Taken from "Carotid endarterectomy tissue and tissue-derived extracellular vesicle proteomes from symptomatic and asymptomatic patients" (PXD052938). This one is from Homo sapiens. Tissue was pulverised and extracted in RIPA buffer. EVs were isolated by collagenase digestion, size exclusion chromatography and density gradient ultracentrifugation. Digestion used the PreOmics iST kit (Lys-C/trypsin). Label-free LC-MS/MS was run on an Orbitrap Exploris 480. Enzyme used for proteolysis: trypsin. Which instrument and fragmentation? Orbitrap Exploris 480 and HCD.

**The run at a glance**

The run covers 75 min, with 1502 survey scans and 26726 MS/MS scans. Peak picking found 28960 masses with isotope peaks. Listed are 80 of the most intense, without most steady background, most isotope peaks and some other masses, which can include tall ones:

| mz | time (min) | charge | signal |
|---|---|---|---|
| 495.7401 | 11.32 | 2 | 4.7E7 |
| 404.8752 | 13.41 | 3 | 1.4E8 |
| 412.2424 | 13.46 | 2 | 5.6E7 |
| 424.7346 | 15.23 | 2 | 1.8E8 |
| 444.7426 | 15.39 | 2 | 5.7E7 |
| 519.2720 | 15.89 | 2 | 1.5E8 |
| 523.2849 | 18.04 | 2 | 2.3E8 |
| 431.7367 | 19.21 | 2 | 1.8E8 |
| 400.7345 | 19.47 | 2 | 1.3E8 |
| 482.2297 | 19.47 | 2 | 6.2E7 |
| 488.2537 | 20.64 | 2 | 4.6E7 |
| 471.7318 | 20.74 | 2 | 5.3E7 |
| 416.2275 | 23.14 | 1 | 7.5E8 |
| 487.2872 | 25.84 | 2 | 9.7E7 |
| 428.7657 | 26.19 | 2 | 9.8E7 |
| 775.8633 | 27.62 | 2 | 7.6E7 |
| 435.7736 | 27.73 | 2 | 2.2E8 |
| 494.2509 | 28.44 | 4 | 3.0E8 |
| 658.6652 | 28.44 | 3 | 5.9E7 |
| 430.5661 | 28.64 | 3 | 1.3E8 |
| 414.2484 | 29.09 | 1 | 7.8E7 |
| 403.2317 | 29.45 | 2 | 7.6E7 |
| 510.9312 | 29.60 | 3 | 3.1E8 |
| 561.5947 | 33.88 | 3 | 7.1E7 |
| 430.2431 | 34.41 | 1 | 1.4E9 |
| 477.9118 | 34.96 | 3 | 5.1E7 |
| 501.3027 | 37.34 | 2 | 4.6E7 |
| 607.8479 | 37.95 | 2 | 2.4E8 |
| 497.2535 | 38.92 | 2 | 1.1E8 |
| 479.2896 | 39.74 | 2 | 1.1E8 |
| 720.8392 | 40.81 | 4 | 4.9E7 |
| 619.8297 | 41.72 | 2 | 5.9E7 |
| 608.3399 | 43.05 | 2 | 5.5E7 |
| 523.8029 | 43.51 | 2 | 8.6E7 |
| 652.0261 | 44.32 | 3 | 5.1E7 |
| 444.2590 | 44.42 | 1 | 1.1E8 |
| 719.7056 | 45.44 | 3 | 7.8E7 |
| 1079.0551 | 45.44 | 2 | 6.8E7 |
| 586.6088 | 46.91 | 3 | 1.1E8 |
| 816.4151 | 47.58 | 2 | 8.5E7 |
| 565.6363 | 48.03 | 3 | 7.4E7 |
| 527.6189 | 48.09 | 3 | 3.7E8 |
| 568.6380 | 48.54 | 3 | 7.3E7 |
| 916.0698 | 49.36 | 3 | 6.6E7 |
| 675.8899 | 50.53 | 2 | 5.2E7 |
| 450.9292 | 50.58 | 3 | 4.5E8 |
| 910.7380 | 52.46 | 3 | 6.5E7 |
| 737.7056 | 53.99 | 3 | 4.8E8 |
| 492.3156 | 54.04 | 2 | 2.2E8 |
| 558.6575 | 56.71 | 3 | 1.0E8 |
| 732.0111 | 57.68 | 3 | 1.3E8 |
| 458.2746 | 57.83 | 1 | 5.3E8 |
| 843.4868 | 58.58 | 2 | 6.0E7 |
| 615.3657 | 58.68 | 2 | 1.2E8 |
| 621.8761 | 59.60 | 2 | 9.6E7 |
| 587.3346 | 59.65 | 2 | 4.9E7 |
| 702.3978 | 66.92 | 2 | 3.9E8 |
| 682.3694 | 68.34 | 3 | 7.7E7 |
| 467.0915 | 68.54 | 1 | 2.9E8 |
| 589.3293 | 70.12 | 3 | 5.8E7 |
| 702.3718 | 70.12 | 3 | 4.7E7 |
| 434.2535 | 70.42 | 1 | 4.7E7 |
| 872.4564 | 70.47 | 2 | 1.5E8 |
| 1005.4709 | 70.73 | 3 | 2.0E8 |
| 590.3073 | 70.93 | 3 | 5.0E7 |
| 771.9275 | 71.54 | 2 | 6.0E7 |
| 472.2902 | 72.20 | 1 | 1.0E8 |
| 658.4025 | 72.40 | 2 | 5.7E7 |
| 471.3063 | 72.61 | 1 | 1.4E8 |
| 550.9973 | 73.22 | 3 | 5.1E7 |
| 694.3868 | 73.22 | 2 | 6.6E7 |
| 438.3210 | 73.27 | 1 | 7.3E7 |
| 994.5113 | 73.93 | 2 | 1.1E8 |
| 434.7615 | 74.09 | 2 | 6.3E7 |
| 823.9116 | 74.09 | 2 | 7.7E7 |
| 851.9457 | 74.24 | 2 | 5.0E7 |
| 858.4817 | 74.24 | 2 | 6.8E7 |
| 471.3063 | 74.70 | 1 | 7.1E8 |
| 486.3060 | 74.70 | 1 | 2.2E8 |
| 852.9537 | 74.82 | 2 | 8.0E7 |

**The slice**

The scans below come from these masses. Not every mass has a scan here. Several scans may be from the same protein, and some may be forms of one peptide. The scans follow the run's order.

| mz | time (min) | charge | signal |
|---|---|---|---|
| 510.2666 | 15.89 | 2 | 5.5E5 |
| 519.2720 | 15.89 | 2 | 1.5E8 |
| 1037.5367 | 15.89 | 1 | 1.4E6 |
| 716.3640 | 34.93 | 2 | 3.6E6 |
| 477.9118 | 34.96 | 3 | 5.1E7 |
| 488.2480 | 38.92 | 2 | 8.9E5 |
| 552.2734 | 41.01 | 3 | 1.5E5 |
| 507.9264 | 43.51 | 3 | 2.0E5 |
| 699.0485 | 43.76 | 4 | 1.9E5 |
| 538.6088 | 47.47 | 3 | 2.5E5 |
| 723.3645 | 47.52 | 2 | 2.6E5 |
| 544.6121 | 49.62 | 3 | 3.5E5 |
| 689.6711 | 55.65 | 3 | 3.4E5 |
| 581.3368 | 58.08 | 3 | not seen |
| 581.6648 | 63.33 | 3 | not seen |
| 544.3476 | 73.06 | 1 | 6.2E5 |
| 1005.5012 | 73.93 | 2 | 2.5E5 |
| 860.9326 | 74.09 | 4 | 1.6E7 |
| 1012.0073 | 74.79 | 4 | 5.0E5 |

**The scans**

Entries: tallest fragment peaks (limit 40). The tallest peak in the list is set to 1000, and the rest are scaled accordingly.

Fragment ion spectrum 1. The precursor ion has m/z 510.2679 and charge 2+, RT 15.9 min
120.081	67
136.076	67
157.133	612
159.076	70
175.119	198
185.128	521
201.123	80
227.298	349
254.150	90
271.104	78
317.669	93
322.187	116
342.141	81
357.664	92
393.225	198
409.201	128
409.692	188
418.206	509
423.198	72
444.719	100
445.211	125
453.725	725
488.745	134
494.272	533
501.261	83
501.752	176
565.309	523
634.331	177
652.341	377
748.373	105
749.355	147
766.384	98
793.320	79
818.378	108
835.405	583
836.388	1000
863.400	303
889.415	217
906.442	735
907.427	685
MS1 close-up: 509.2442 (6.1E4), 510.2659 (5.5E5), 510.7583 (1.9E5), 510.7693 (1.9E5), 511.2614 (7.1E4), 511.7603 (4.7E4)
Interpreted peaks: 175.12: y1 +R, 322.19: y2 +F, 393.23: y3 +A, 494.27: y4 +T, 565.31: y5 +A, 652.34: y6 +S, 766.38: y7 +N, 835.41: y8 +S(-h2o), 418.21: y8²⁺, 906.44: y9 +A, 453.73: y9²⁺, 185.13: b2 +IA, 254.15: b3 +S(-h2o), 634.33: y6-H2O, 317.67: y6-H2O²⁺, 748.37: y7-H2O, 749.36: y7-NH3, 818.38: y8-NH3, 409.20: y8-H2O²⁺, 409.69: y8-NH3²⁺, 889.42: y9-NH3, 444.72: y9-H2O²⁺, 445.21: y9-NH3²⁺, 157.13: a2, 501.26: parent-H2O²⁺, 501.75: parent-NH3²⁺, 159.08: internal SA, 271.10: internal S(-h2o)NS, 342.14: internal AS(-h2o)NS, 120.08: Imm-F
Peptide matches: {"IAS(-h2o)NSATAFR": "85%", "something else": "15%"}
Protein: Collagen alpha-3(VI) chain (COL6A3, P12111)

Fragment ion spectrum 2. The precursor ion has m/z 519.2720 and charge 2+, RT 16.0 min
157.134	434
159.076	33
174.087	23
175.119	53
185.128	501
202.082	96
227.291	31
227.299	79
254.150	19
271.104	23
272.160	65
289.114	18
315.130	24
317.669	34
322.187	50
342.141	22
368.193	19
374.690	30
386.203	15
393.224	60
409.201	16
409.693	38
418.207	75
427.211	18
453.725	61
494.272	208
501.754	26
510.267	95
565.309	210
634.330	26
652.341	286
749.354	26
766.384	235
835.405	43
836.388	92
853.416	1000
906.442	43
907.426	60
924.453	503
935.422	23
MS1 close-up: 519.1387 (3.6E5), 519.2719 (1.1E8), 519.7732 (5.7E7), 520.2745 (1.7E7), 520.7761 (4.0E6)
Relative to scan 1, the neutral mass is about 18.01 Da heavier. Shared peaks include scan 1's b2, y1, y2, y3, y4, y5, y6 and y7. Shifted by that mass, divided by the ion's charge: that scan's b3 to 272.16, y8 to 853.42, y8²⁺ to 427.21, y9 to 924.45.
Interpreted peaks: 175.12: y1 +R, 322.19: y2 +F, 393.22: y3 +A, 494.27: y4 +T, 565.31: y5 +A, 652.34: y6 +S, 766.38: y7 +N, 853.42: y8 +S, 427.21: y8²⁺, 924.45: y9 +A, 185.13: b2 +IA, 272.16: b3 +S, 386.20: b4 +N, 634.33: y6-H2O, 317.67: y6-H2O²⁺, 749.35: y7-NH3, 374.69: y7-H2O²⁺, 835.41: y8-H2O, 836.39: y8-NH3, 418.21: y8-H2O²⁺, 906.44: y9-H2O, 907.43: y9-NH3, 453.73: y9-H2O²⁺, 254.15: b3-H2O, 368.19: b4-H2O, 157.13: a2, 510.27: parent-H2O²⁺, 159.08: internal AS, 174.09: internal SN-CO, 202.08: internal SN, 271.10: internal SNS-H2O, 289.11: internal SNS
Peptide matches: {"IASNSATAFR": "99%"}
Protein: Collagen alpha-3(VI) chain (COL6A3, P12111)

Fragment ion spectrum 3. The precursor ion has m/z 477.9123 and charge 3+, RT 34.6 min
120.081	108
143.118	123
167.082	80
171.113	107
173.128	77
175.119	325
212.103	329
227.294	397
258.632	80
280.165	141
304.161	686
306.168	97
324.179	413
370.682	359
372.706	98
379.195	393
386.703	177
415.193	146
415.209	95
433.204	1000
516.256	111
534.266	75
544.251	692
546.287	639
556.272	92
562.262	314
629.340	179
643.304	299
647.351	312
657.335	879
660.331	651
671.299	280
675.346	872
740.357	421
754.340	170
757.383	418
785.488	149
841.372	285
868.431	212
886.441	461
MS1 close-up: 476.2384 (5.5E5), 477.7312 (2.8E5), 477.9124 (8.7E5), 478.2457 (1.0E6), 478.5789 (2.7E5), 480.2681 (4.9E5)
Interpreted peaks: 175.12: y1 +R, 304.16: y2 +E, 433.20: y3 +E, 546.29: y4 +I, 660.33: y5 +N, 757.38: y6 +P, 379.20: y6²⁺, 562.26: b4, 675.35: b5 +L, 386.70: b6²⁺ +P, 886.44: b7 +N, 415.19: y3-H2O, 643.30: y5-NH3, 740.36: y6-NH3, 370.68: y6-NH3²⁺, 415.21: b3-H2O, 544.25: b4-H2O, 657.34: b5-H2O, 868.43: b7-H2O, 556.27: b9-NH3²⁺, 534.27: a4, 647.35: a5, 212.10: internal PN, 120.08: Imm-F
Peptide matches: {"EFRELPNIEER": "99%"}
Protein: Collagen alpha-3(VI) chain (COL6A3, P12111)

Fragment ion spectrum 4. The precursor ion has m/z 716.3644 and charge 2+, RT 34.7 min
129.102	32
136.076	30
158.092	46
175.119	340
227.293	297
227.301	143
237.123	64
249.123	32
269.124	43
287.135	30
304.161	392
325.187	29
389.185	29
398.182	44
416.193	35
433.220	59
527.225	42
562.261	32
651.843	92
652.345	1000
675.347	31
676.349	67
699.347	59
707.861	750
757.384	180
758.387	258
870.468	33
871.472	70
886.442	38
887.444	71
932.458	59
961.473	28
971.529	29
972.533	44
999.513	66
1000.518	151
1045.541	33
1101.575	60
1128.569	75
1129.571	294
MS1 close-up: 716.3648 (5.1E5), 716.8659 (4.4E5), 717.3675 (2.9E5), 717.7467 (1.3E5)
Same neutral mass as scan 3, at another charge and at about the same time. Shared peaks include that scan's b4, b5, b7, y1, y2 and y6.
Interpreted peaks: 175.12: y1 +R, 304.16: y2 +E, 757.38: y6, 870.47: y7 +L, 651.84: y10²⁺ +FRE, 433.22: b3 +EFR, 562.26: b4 +E, 675.35: b5 +L, 886.44: b7 +PN, 1128.57: b9 +IE, 158.09: y1-NH3, 287.14: y2-NH3, 416.19: b3-NH3, 249.12: a2, 325.19: internal LPN
Peptide matches: {"EFRELPNIEER": "99%"}
Protein: Collagen alpha-3(VI) chain (COL6A3, P12111)

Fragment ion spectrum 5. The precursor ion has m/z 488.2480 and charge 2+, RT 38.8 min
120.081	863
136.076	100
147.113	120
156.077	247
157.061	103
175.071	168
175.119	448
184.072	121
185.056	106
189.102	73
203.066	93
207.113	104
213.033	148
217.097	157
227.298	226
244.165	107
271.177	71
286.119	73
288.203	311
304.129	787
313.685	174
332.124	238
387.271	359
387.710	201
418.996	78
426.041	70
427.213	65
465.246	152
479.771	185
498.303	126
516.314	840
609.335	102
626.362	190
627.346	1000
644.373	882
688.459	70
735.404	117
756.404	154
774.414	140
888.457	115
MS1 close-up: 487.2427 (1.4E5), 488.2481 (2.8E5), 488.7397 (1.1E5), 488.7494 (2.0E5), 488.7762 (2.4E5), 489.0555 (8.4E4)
Interpreted peaks: 175.12: y1 +R, 288.20: y2 +L, 387.27: y3 +V, 516.31: y4 +E, 644.37: y5 +Q, 185.06: b2 +D(-h2o)S, 332.12: b3 +F, 271.18: y2-NH3, 498.30: y4-H2O, 626.36: y5-H2O, 627.35: y5-NH3, 313.69: y5-H2O²⁺, 774.41: y6-NH3, 387.71: y6-NH3²⁺, 157.06: a2, 304.13: a3, 120.08: Imm-F
Peptide matches: {"D(-h2o)SFQEVLR": "25%", "DSFQE(-h2o)VLR": "25%", "DS(-h2o)FQEVLR": "20%", "something else": "30%"}
The doubt is over which residue is modified.
Protein: Collagen alpha-3(VI) chain (COL6A3, P12111), if the peptide is right

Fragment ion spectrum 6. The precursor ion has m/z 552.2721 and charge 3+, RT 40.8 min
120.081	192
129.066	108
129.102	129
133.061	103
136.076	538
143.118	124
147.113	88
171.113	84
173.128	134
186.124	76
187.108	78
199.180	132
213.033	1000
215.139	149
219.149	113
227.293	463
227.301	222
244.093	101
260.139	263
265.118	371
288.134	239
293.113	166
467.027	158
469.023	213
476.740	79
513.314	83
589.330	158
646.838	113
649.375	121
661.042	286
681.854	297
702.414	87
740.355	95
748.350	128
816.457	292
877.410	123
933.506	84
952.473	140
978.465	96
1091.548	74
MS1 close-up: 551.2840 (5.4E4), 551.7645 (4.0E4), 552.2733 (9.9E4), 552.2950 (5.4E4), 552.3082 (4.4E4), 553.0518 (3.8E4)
Interpreted peaks: 147.11: y1 +K, 952.47: y8, 476.74: y8²⁺, 244.09: b2 +DQ, 129.10: y1-H2O, 120.08: Imm-F
Peptide matches: {"DQNVFVAQK(cm)GFESK": "30%", "something else": "70%"}
Protein: Collagen alpha-3(VI) chain (COL6A3, P12111), if the peptide is right

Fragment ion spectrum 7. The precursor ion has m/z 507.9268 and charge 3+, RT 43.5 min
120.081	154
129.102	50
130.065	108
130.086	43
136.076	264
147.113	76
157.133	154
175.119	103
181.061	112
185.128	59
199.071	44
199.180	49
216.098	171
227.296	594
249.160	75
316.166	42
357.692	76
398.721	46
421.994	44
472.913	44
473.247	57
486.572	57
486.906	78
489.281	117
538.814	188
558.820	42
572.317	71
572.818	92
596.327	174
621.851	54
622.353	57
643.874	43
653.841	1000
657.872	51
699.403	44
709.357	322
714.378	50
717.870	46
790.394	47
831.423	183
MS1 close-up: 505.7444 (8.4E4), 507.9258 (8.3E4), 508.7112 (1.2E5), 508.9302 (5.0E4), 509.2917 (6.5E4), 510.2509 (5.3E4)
Interpreted peaks: 175.12: y1 +R, 489.28: y8²⁺, 538.81: y9²⁺ +V, 596.33: y10²⁺ +D, 653.84: y11²⁺ +D, 717.87: y12²⁺ +Q, 216.10: b2 +SQ, 709.36: y12-NH3²⁺, 199.07: b2-NH3, 120.08: Imm-F
Peptide matches: {"SQDDVSRFAQ(deam)VIR": "90%"}
Protein: Collagen alpha-3(VI) chain (COL6A3, P12111)

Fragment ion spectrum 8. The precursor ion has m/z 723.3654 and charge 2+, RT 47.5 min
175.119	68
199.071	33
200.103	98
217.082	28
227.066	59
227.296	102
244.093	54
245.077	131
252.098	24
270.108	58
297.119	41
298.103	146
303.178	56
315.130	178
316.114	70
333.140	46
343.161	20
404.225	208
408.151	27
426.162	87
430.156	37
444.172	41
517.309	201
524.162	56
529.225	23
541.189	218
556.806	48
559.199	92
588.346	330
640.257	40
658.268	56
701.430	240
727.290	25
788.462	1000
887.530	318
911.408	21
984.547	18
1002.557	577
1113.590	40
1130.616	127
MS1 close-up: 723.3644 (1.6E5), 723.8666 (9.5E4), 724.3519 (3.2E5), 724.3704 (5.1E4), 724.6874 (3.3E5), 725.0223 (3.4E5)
Interpreted peaks: 175.12: y1 +R, 303.18: y2 +Q, 404.23: y3 +T, 517.31: y4 +L, 588.35: y5 +A, 701.43: y6 +L, 788.46: y7 +S, 887.53: y8 +V, 1002.56: y9 +D, 1130.62: y10 +Q, 245.08: b2 +ED, 316.11: b3 +A, 444.17: b4 +Q, 559.20: b5 +D, 658.27: b6 +V, 984.55: y9-H2O, 1113.59: y10-NH3, 556.81: y10-H2O²⁺, 227.07: b2-H2O, 298.10: b3-H2O, 426.16: b4-H2O, 541.19: b5-H2O, 640.26: b6-H2O, 727.29: b7-H2O, 911.41: b9-H2O, 217.08: a2, 200.10: internal AQ, 244.09: internal QD, 315.13: internal DAQ, 343.16: internal QDV, 430.16: internal DAQD
Peptide matches: {"EDAQDVSLALTQR": "99%"}
Protein: Collagen alpha-3(VI) chain (COL6A3, P12111)

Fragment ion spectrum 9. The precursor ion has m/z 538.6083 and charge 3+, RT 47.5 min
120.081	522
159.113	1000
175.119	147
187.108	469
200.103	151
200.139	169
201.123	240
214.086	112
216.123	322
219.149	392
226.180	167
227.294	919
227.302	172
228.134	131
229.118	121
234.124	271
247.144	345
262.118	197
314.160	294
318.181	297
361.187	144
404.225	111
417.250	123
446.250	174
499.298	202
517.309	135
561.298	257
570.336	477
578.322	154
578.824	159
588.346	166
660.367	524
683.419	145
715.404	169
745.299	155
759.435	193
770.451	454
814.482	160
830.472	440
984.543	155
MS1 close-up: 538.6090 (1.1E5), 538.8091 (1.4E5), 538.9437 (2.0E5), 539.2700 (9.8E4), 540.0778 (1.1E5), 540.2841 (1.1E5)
Interpreted peaks: 175.12: y1 +R, 499.30: y4 +LT(-h2o)Q, 570.34: y5 +A, 683.42: y6 +L, 770.45: y7 +S, 984.54: y9 +DV, 187.11: b2 +SV, 745.30: b7, 159.11: a2
Peptide matches: {"SVEDAQDVSLALT(-h2o)QR": "15%", "SVEDAQDVS(-h2o)LALTQR": "10%", "something else": "75%"}
The doubt is over which residue is modified.
Protein: Collagen alpha-3(VI) chain (COL6A3, P12111), if the peptide is right

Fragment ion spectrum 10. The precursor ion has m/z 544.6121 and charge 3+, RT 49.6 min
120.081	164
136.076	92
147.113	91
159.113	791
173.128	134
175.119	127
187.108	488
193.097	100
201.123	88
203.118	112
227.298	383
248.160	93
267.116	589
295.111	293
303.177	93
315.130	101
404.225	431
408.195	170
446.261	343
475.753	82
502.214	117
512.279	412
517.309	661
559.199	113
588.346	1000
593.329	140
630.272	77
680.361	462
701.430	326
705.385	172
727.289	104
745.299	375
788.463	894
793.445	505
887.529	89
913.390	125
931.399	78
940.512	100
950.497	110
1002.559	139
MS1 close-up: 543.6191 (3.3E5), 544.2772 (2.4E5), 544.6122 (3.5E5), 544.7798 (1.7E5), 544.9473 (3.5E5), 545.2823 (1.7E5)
Compared with scan 8, the neutral mass is about 186.10 Da heavier. Shared peaks include scan 8's y2, y3, y4, y5, y6, y7, y8 and y9. Moved by the same mass: that scan's b3 to 502.21 (b5 here), b4 to 630.27 (b6 here), b5 to 745.30 (b7 here).
Interpreted peaks: 175.12: y1 +R, 303.18: y2 +Q, 404.23: y3 +T, 517.31: y4 +L, 588.35: y5 +A, 701.43: y6 +L, 788.46: y7 +S, 887.53: y8 +V, 1002.56: y9 +D, 187.11: b2 +SV, 502.21: b5 +EDA, 630.27: b6 +Q, 745.30: b7 +D, 931.40: b9 +VS, 727.29: b7-H2O, 913.39: b9-H2O, 159.11: a2, 173.13: internal SL-CO, 201.12: internal SL, 315.13: internal DAQ
Peptide matches: {"SVEDAQDVSLALTQR": "99%"}
Protein: Collagen alpha-3(VI) chain (COL6A3, P12111)
Another precursor seems to contribute: M(ox)FLSFPTTK [z=2] - 147.11: y1, 248.16: y2, 295.11: b2, 408.20: b3, 446.26: y4, 593.33: y5, 680.36: y6, 793.45: y7, 940.51: y8

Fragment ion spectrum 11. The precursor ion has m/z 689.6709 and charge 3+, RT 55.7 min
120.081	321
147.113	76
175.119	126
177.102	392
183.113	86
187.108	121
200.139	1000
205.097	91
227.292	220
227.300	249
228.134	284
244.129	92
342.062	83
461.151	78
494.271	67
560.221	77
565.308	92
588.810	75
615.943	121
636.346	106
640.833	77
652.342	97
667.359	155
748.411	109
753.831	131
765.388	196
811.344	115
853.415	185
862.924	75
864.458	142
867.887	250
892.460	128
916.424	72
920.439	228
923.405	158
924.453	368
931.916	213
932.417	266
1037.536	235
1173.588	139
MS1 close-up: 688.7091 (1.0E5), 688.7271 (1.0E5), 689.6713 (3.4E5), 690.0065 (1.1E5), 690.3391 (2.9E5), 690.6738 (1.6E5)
Relative to scan 2, the neutral mass is about 1029.46 Da heavier. The peaks in common include that scan's y1, y4, y5, y6, y8 and y9.
Interpreted peaks: 175.12: y1 +R, 494.27: y4 +TAF, 565.31: y5 +A, 652.34: y6 +S, 853.42: y8 +SN, 924.45: y9 +A, 1037.54: y10 +I, 640.83: y12²⁺ +GK(cm), 862.92: y16²⁺, 920.44: y17²⁺ +D, 228.13: b2 +NI, 200.14: a2, 244.13: internal GK(cm), 461.15: internal DSEE, 120.08: Imm-F
Peptide matches: {"NIDSEEVGK(cm)IASNSATAFR": "75%", "something else": "25%"}
Protein: Collagen alpha-3(VI) chain (COL6A3, P12111), if the peptide is right

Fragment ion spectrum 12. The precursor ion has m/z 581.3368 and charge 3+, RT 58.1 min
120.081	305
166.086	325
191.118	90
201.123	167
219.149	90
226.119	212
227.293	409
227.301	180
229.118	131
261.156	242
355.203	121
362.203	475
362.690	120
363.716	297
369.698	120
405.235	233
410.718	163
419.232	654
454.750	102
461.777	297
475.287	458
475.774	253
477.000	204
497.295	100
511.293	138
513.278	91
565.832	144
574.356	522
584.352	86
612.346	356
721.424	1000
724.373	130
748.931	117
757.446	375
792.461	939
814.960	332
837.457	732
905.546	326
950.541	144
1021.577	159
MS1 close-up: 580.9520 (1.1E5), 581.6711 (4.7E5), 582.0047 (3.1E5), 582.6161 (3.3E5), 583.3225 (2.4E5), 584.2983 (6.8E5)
Interpreted peaks: 261.16: y3 +GGK, 362.20: y4 +T, 475.29: y5 +I, 574.36: y6 +V, 721.42: y7 +F, 792.46: y8 +A, 905.55: y9 +I, 565.83: y11²⁺ +PQ, 757.45: y14²⁺ +QRV, 814.96: y15²⁺ +D, 229.12: b2 +LD, 513.28: b4 +QR, 612.35: b5 +V, 355.20: b6²⁺ +P, 837.46: b7 +Q, 419.23: b7²⁺, 950.54: b8 +I, 475.77: b8²⁺, 1021.58: b9 +A, 511.29: b9²⁺, 748.93: y14-NH3²⁺, 410.72: b7-NH3²⁺, 201.12: a2, 584.35: a5, 226.12: internal PQ, 120.08: Imm-F
Peptide matches: {"LDQRVPQIAFVITGGK": "99%"}
Protein: Collagen alpha-3(VI) chain (COL6A3, P12111)

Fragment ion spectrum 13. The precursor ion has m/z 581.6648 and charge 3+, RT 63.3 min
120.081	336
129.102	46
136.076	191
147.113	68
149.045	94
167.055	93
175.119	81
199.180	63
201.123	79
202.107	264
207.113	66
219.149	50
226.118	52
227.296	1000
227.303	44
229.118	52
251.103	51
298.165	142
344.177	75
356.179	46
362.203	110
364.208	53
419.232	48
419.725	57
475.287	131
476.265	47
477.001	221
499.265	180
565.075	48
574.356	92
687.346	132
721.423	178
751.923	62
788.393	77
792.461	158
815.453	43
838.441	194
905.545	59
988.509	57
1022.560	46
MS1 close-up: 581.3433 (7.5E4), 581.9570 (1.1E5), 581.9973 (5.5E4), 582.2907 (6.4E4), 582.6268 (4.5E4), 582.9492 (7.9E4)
Against scan 12, this peptide measures about 0.98 Da heavier. Shared peaks include that scan's b2, y4, y5, y6, y7, y8 and y9. Shifted by that mass, divided by the ion's charge: scan 12's b7 to 838.44, b7²⁺ to 419.73, b8²⁺ to 476.27, b9 to 1022.56, y15²⁺ to 815.45.
Interpreted peaks: 147.11: y1 +K, 362.20: y4 +TGG, 475.29: y5 +I, 574.36: y6 +V, 721.42: y7 +F, 792.46: y8 +A, 905.55: y9 +I, 815.45: y15²⁺, 229.12: b2 +LD, 838.44: b7, 419.73: b7²⁺, 476.27: b8²⁺ +I, 1022.56: b9 +A, 129.10: y1-H2O, 298.17: b5-H2O²⁺, 201.12: a2, 120.08: Imm-F
Peptide matches: {"LDQ(deam)RVPQIAFVITGGK": "50%", "LDQRVPQ(deam)IAFVITGGK": "45%"}
The doubt is over which residue is modified.
Protein: Collagen alpha-3(VI) chain (COL6A3, P12111)

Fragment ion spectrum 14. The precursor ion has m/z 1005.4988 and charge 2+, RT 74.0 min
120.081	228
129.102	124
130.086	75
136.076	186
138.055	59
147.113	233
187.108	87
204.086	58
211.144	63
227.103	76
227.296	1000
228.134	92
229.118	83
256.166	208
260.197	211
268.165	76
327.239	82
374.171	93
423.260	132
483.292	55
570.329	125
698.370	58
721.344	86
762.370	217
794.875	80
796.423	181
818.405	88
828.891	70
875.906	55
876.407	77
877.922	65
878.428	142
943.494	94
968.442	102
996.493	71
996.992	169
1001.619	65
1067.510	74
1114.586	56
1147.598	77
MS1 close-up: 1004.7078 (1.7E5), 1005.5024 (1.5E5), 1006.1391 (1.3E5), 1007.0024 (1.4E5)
Interpreted peaks: no assignments
Peptide matches: not identified

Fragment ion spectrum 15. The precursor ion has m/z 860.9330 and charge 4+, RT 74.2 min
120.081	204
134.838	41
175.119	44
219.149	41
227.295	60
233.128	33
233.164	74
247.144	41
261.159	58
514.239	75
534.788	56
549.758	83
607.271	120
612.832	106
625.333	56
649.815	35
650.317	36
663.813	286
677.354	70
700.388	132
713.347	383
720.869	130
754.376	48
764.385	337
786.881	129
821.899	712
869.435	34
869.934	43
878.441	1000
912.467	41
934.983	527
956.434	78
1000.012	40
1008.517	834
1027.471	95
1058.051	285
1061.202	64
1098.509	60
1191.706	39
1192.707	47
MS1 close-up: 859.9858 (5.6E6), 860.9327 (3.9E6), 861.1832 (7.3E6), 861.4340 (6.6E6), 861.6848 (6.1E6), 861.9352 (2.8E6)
Interpreted peaks: 175.12: y1 +R, 700.39: y6, 912.47: y8 +PD, 534.79: y9²⁺ +R, 612.83: y11²⁺ +GV, 677.35: y12²⁺ +E, 720.87: y13²⁺ +S, 764.39: y14²⁺ +S, 821.90: y15²⁺ +D, 878.44: y16²⁺ +I, 934.98: y17²⁺ +L, 1008.52: y18²⁺ +F, 1058.05: y19²⁺ +V, 625.33: b6, 754.38: b7 +E, 956.43: b9 +SD, 1027.47: b10 +A, 1098.51: b11 +A, 869.44: y16-H2O²⁺, 869.93: y16-NH3²⁺, 1000.01: y18-NH3²⁺, 233.13: a2, 219.15: internal VF-CO, 233.16: internal FL-CO, 247.14: internal VF, 261.16: internal FL, 120.08: Imm-F
Peptide matches: {"YPPPAVESDAADIVFLIDSSEGVRPDGFAHIR": "95%"}
Protein: Collagen alpha-3(VI) chain (COL6A3, P12111)

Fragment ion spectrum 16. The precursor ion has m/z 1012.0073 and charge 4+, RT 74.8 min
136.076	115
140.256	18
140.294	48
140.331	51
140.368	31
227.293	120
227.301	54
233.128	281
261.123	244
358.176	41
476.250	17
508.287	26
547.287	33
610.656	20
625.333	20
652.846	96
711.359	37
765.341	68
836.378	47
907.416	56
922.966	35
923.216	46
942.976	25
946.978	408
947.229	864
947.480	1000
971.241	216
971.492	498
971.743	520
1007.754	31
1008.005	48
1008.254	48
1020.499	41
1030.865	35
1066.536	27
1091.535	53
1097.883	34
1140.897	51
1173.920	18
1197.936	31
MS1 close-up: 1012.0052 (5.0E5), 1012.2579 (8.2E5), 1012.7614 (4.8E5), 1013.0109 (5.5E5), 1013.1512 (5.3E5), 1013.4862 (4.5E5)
Interpreted peaks: 508.29: y4, 652.85: y11²⁺, 1066.54: y19²⁺, 711.36: y19³⁺, 1097.88: y30³⁺, 1140.90: y31³⁺ +E, 1173.92: y32³⁺ +V, 946.98: y35⁴⁺ +PPA, 971.24: y36⁴⁺ +P, 261.12: b2 +YP, 358.18: b3 +P, 625.33: b6 +PAV, 233.13: a2, 1007.75: parent-NH3⁴⁺, 136.08: Imm-Y, 947.23: y35⁴⁺ iso1, 947.48: y35⁴⁺ iso2, 971.49: y36⁴⁺ iso1, 971.74: y36⁴⁺ iso2, 1008.01: parent-NH3⁴⁺ iso1, 1008.25: parent-NH3⁴⁺ iso2
Peptide matches: {"YPPPAVESDAADIVFLIDSSEGVRPDGFAHIRDFVSR": "60%", "something else": "40%"}
Protein: Collagen alpha-3(VI) chain (COL6A3, P12111), if the peptide is right

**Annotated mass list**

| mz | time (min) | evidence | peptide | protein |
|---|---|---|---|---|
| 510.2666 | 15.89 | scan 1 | IAS(-h2o)NSATAFR | COL6A3 |
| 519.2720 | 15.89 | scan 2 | IASNSATAFR | COL6A3 |
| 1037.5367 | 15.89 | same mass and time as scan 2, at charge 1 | IASNSATAFR | COL6A3 |
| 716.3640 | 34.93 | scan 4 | EFRELPNIEER | COL6A3 |
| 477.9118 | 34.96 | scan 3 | EFRELPNIEER | COL6A3 |
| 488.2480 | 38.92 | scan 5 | D(-h2o)SFQEVLR (only a guess) | COL6A3, if the peptide is right |
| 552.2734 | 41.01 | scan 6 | DQNVFVAQK(cm)GFESK (only a guess) | COL6A3, if the peptide is right |
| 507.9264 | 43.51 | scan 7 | SQDDVSRFAQ(deam)VIR | COL6A3 |
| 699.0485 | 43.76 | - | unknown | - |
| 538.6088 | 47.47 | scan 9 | SVEDAQDVSLALT(-h2o)QR (only a guess) | COL6A3, if the peptide is right |
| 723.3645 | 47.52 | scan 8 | EDAQDVSLALTQR | COL6A3 |
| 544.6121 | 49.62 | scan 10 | SVEDAQDVSLALTQR | COL6A3 |
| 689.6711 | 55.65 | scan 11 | NIDSEEVGK(cm)IASNSATAFR (uncertain) | COL6A3, if the peptide is right |
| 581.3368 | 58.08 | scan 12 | LDQRVPQIAFVITGGK | COL6A3 |
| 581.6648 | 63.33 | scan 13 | LDQ(deam)RVPQIAFVITGGK (site uncertain) | COL6A3 |
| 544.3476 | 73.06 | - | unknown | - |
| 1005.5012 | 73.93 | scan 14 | unknown | - |
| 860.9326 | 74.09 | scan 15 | YPPPAVESDAADIVFLIDSSEGVRPDGFAHIR | COL6A3 |
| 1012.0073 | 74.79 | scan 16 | YPPPAVESDAADIVFLIDSSEGVRPDGFAHIRDFVSR (uncertain) | COL6A3, if the peptide is right |

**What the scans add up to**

- Scans 1, 2, 3, 4, 7, 8, 10, 12, 13 and 15: 7 peptides of Collagen alpha-3(VI) chain (COL6A3, P12111). These scans cover residues 1425-1456, 1552-1564, 1598-1608, 1739-1769 and 1789-1798 of its 3177 residues. Scans 5, 6, 9, 11 and 16 may belong here too.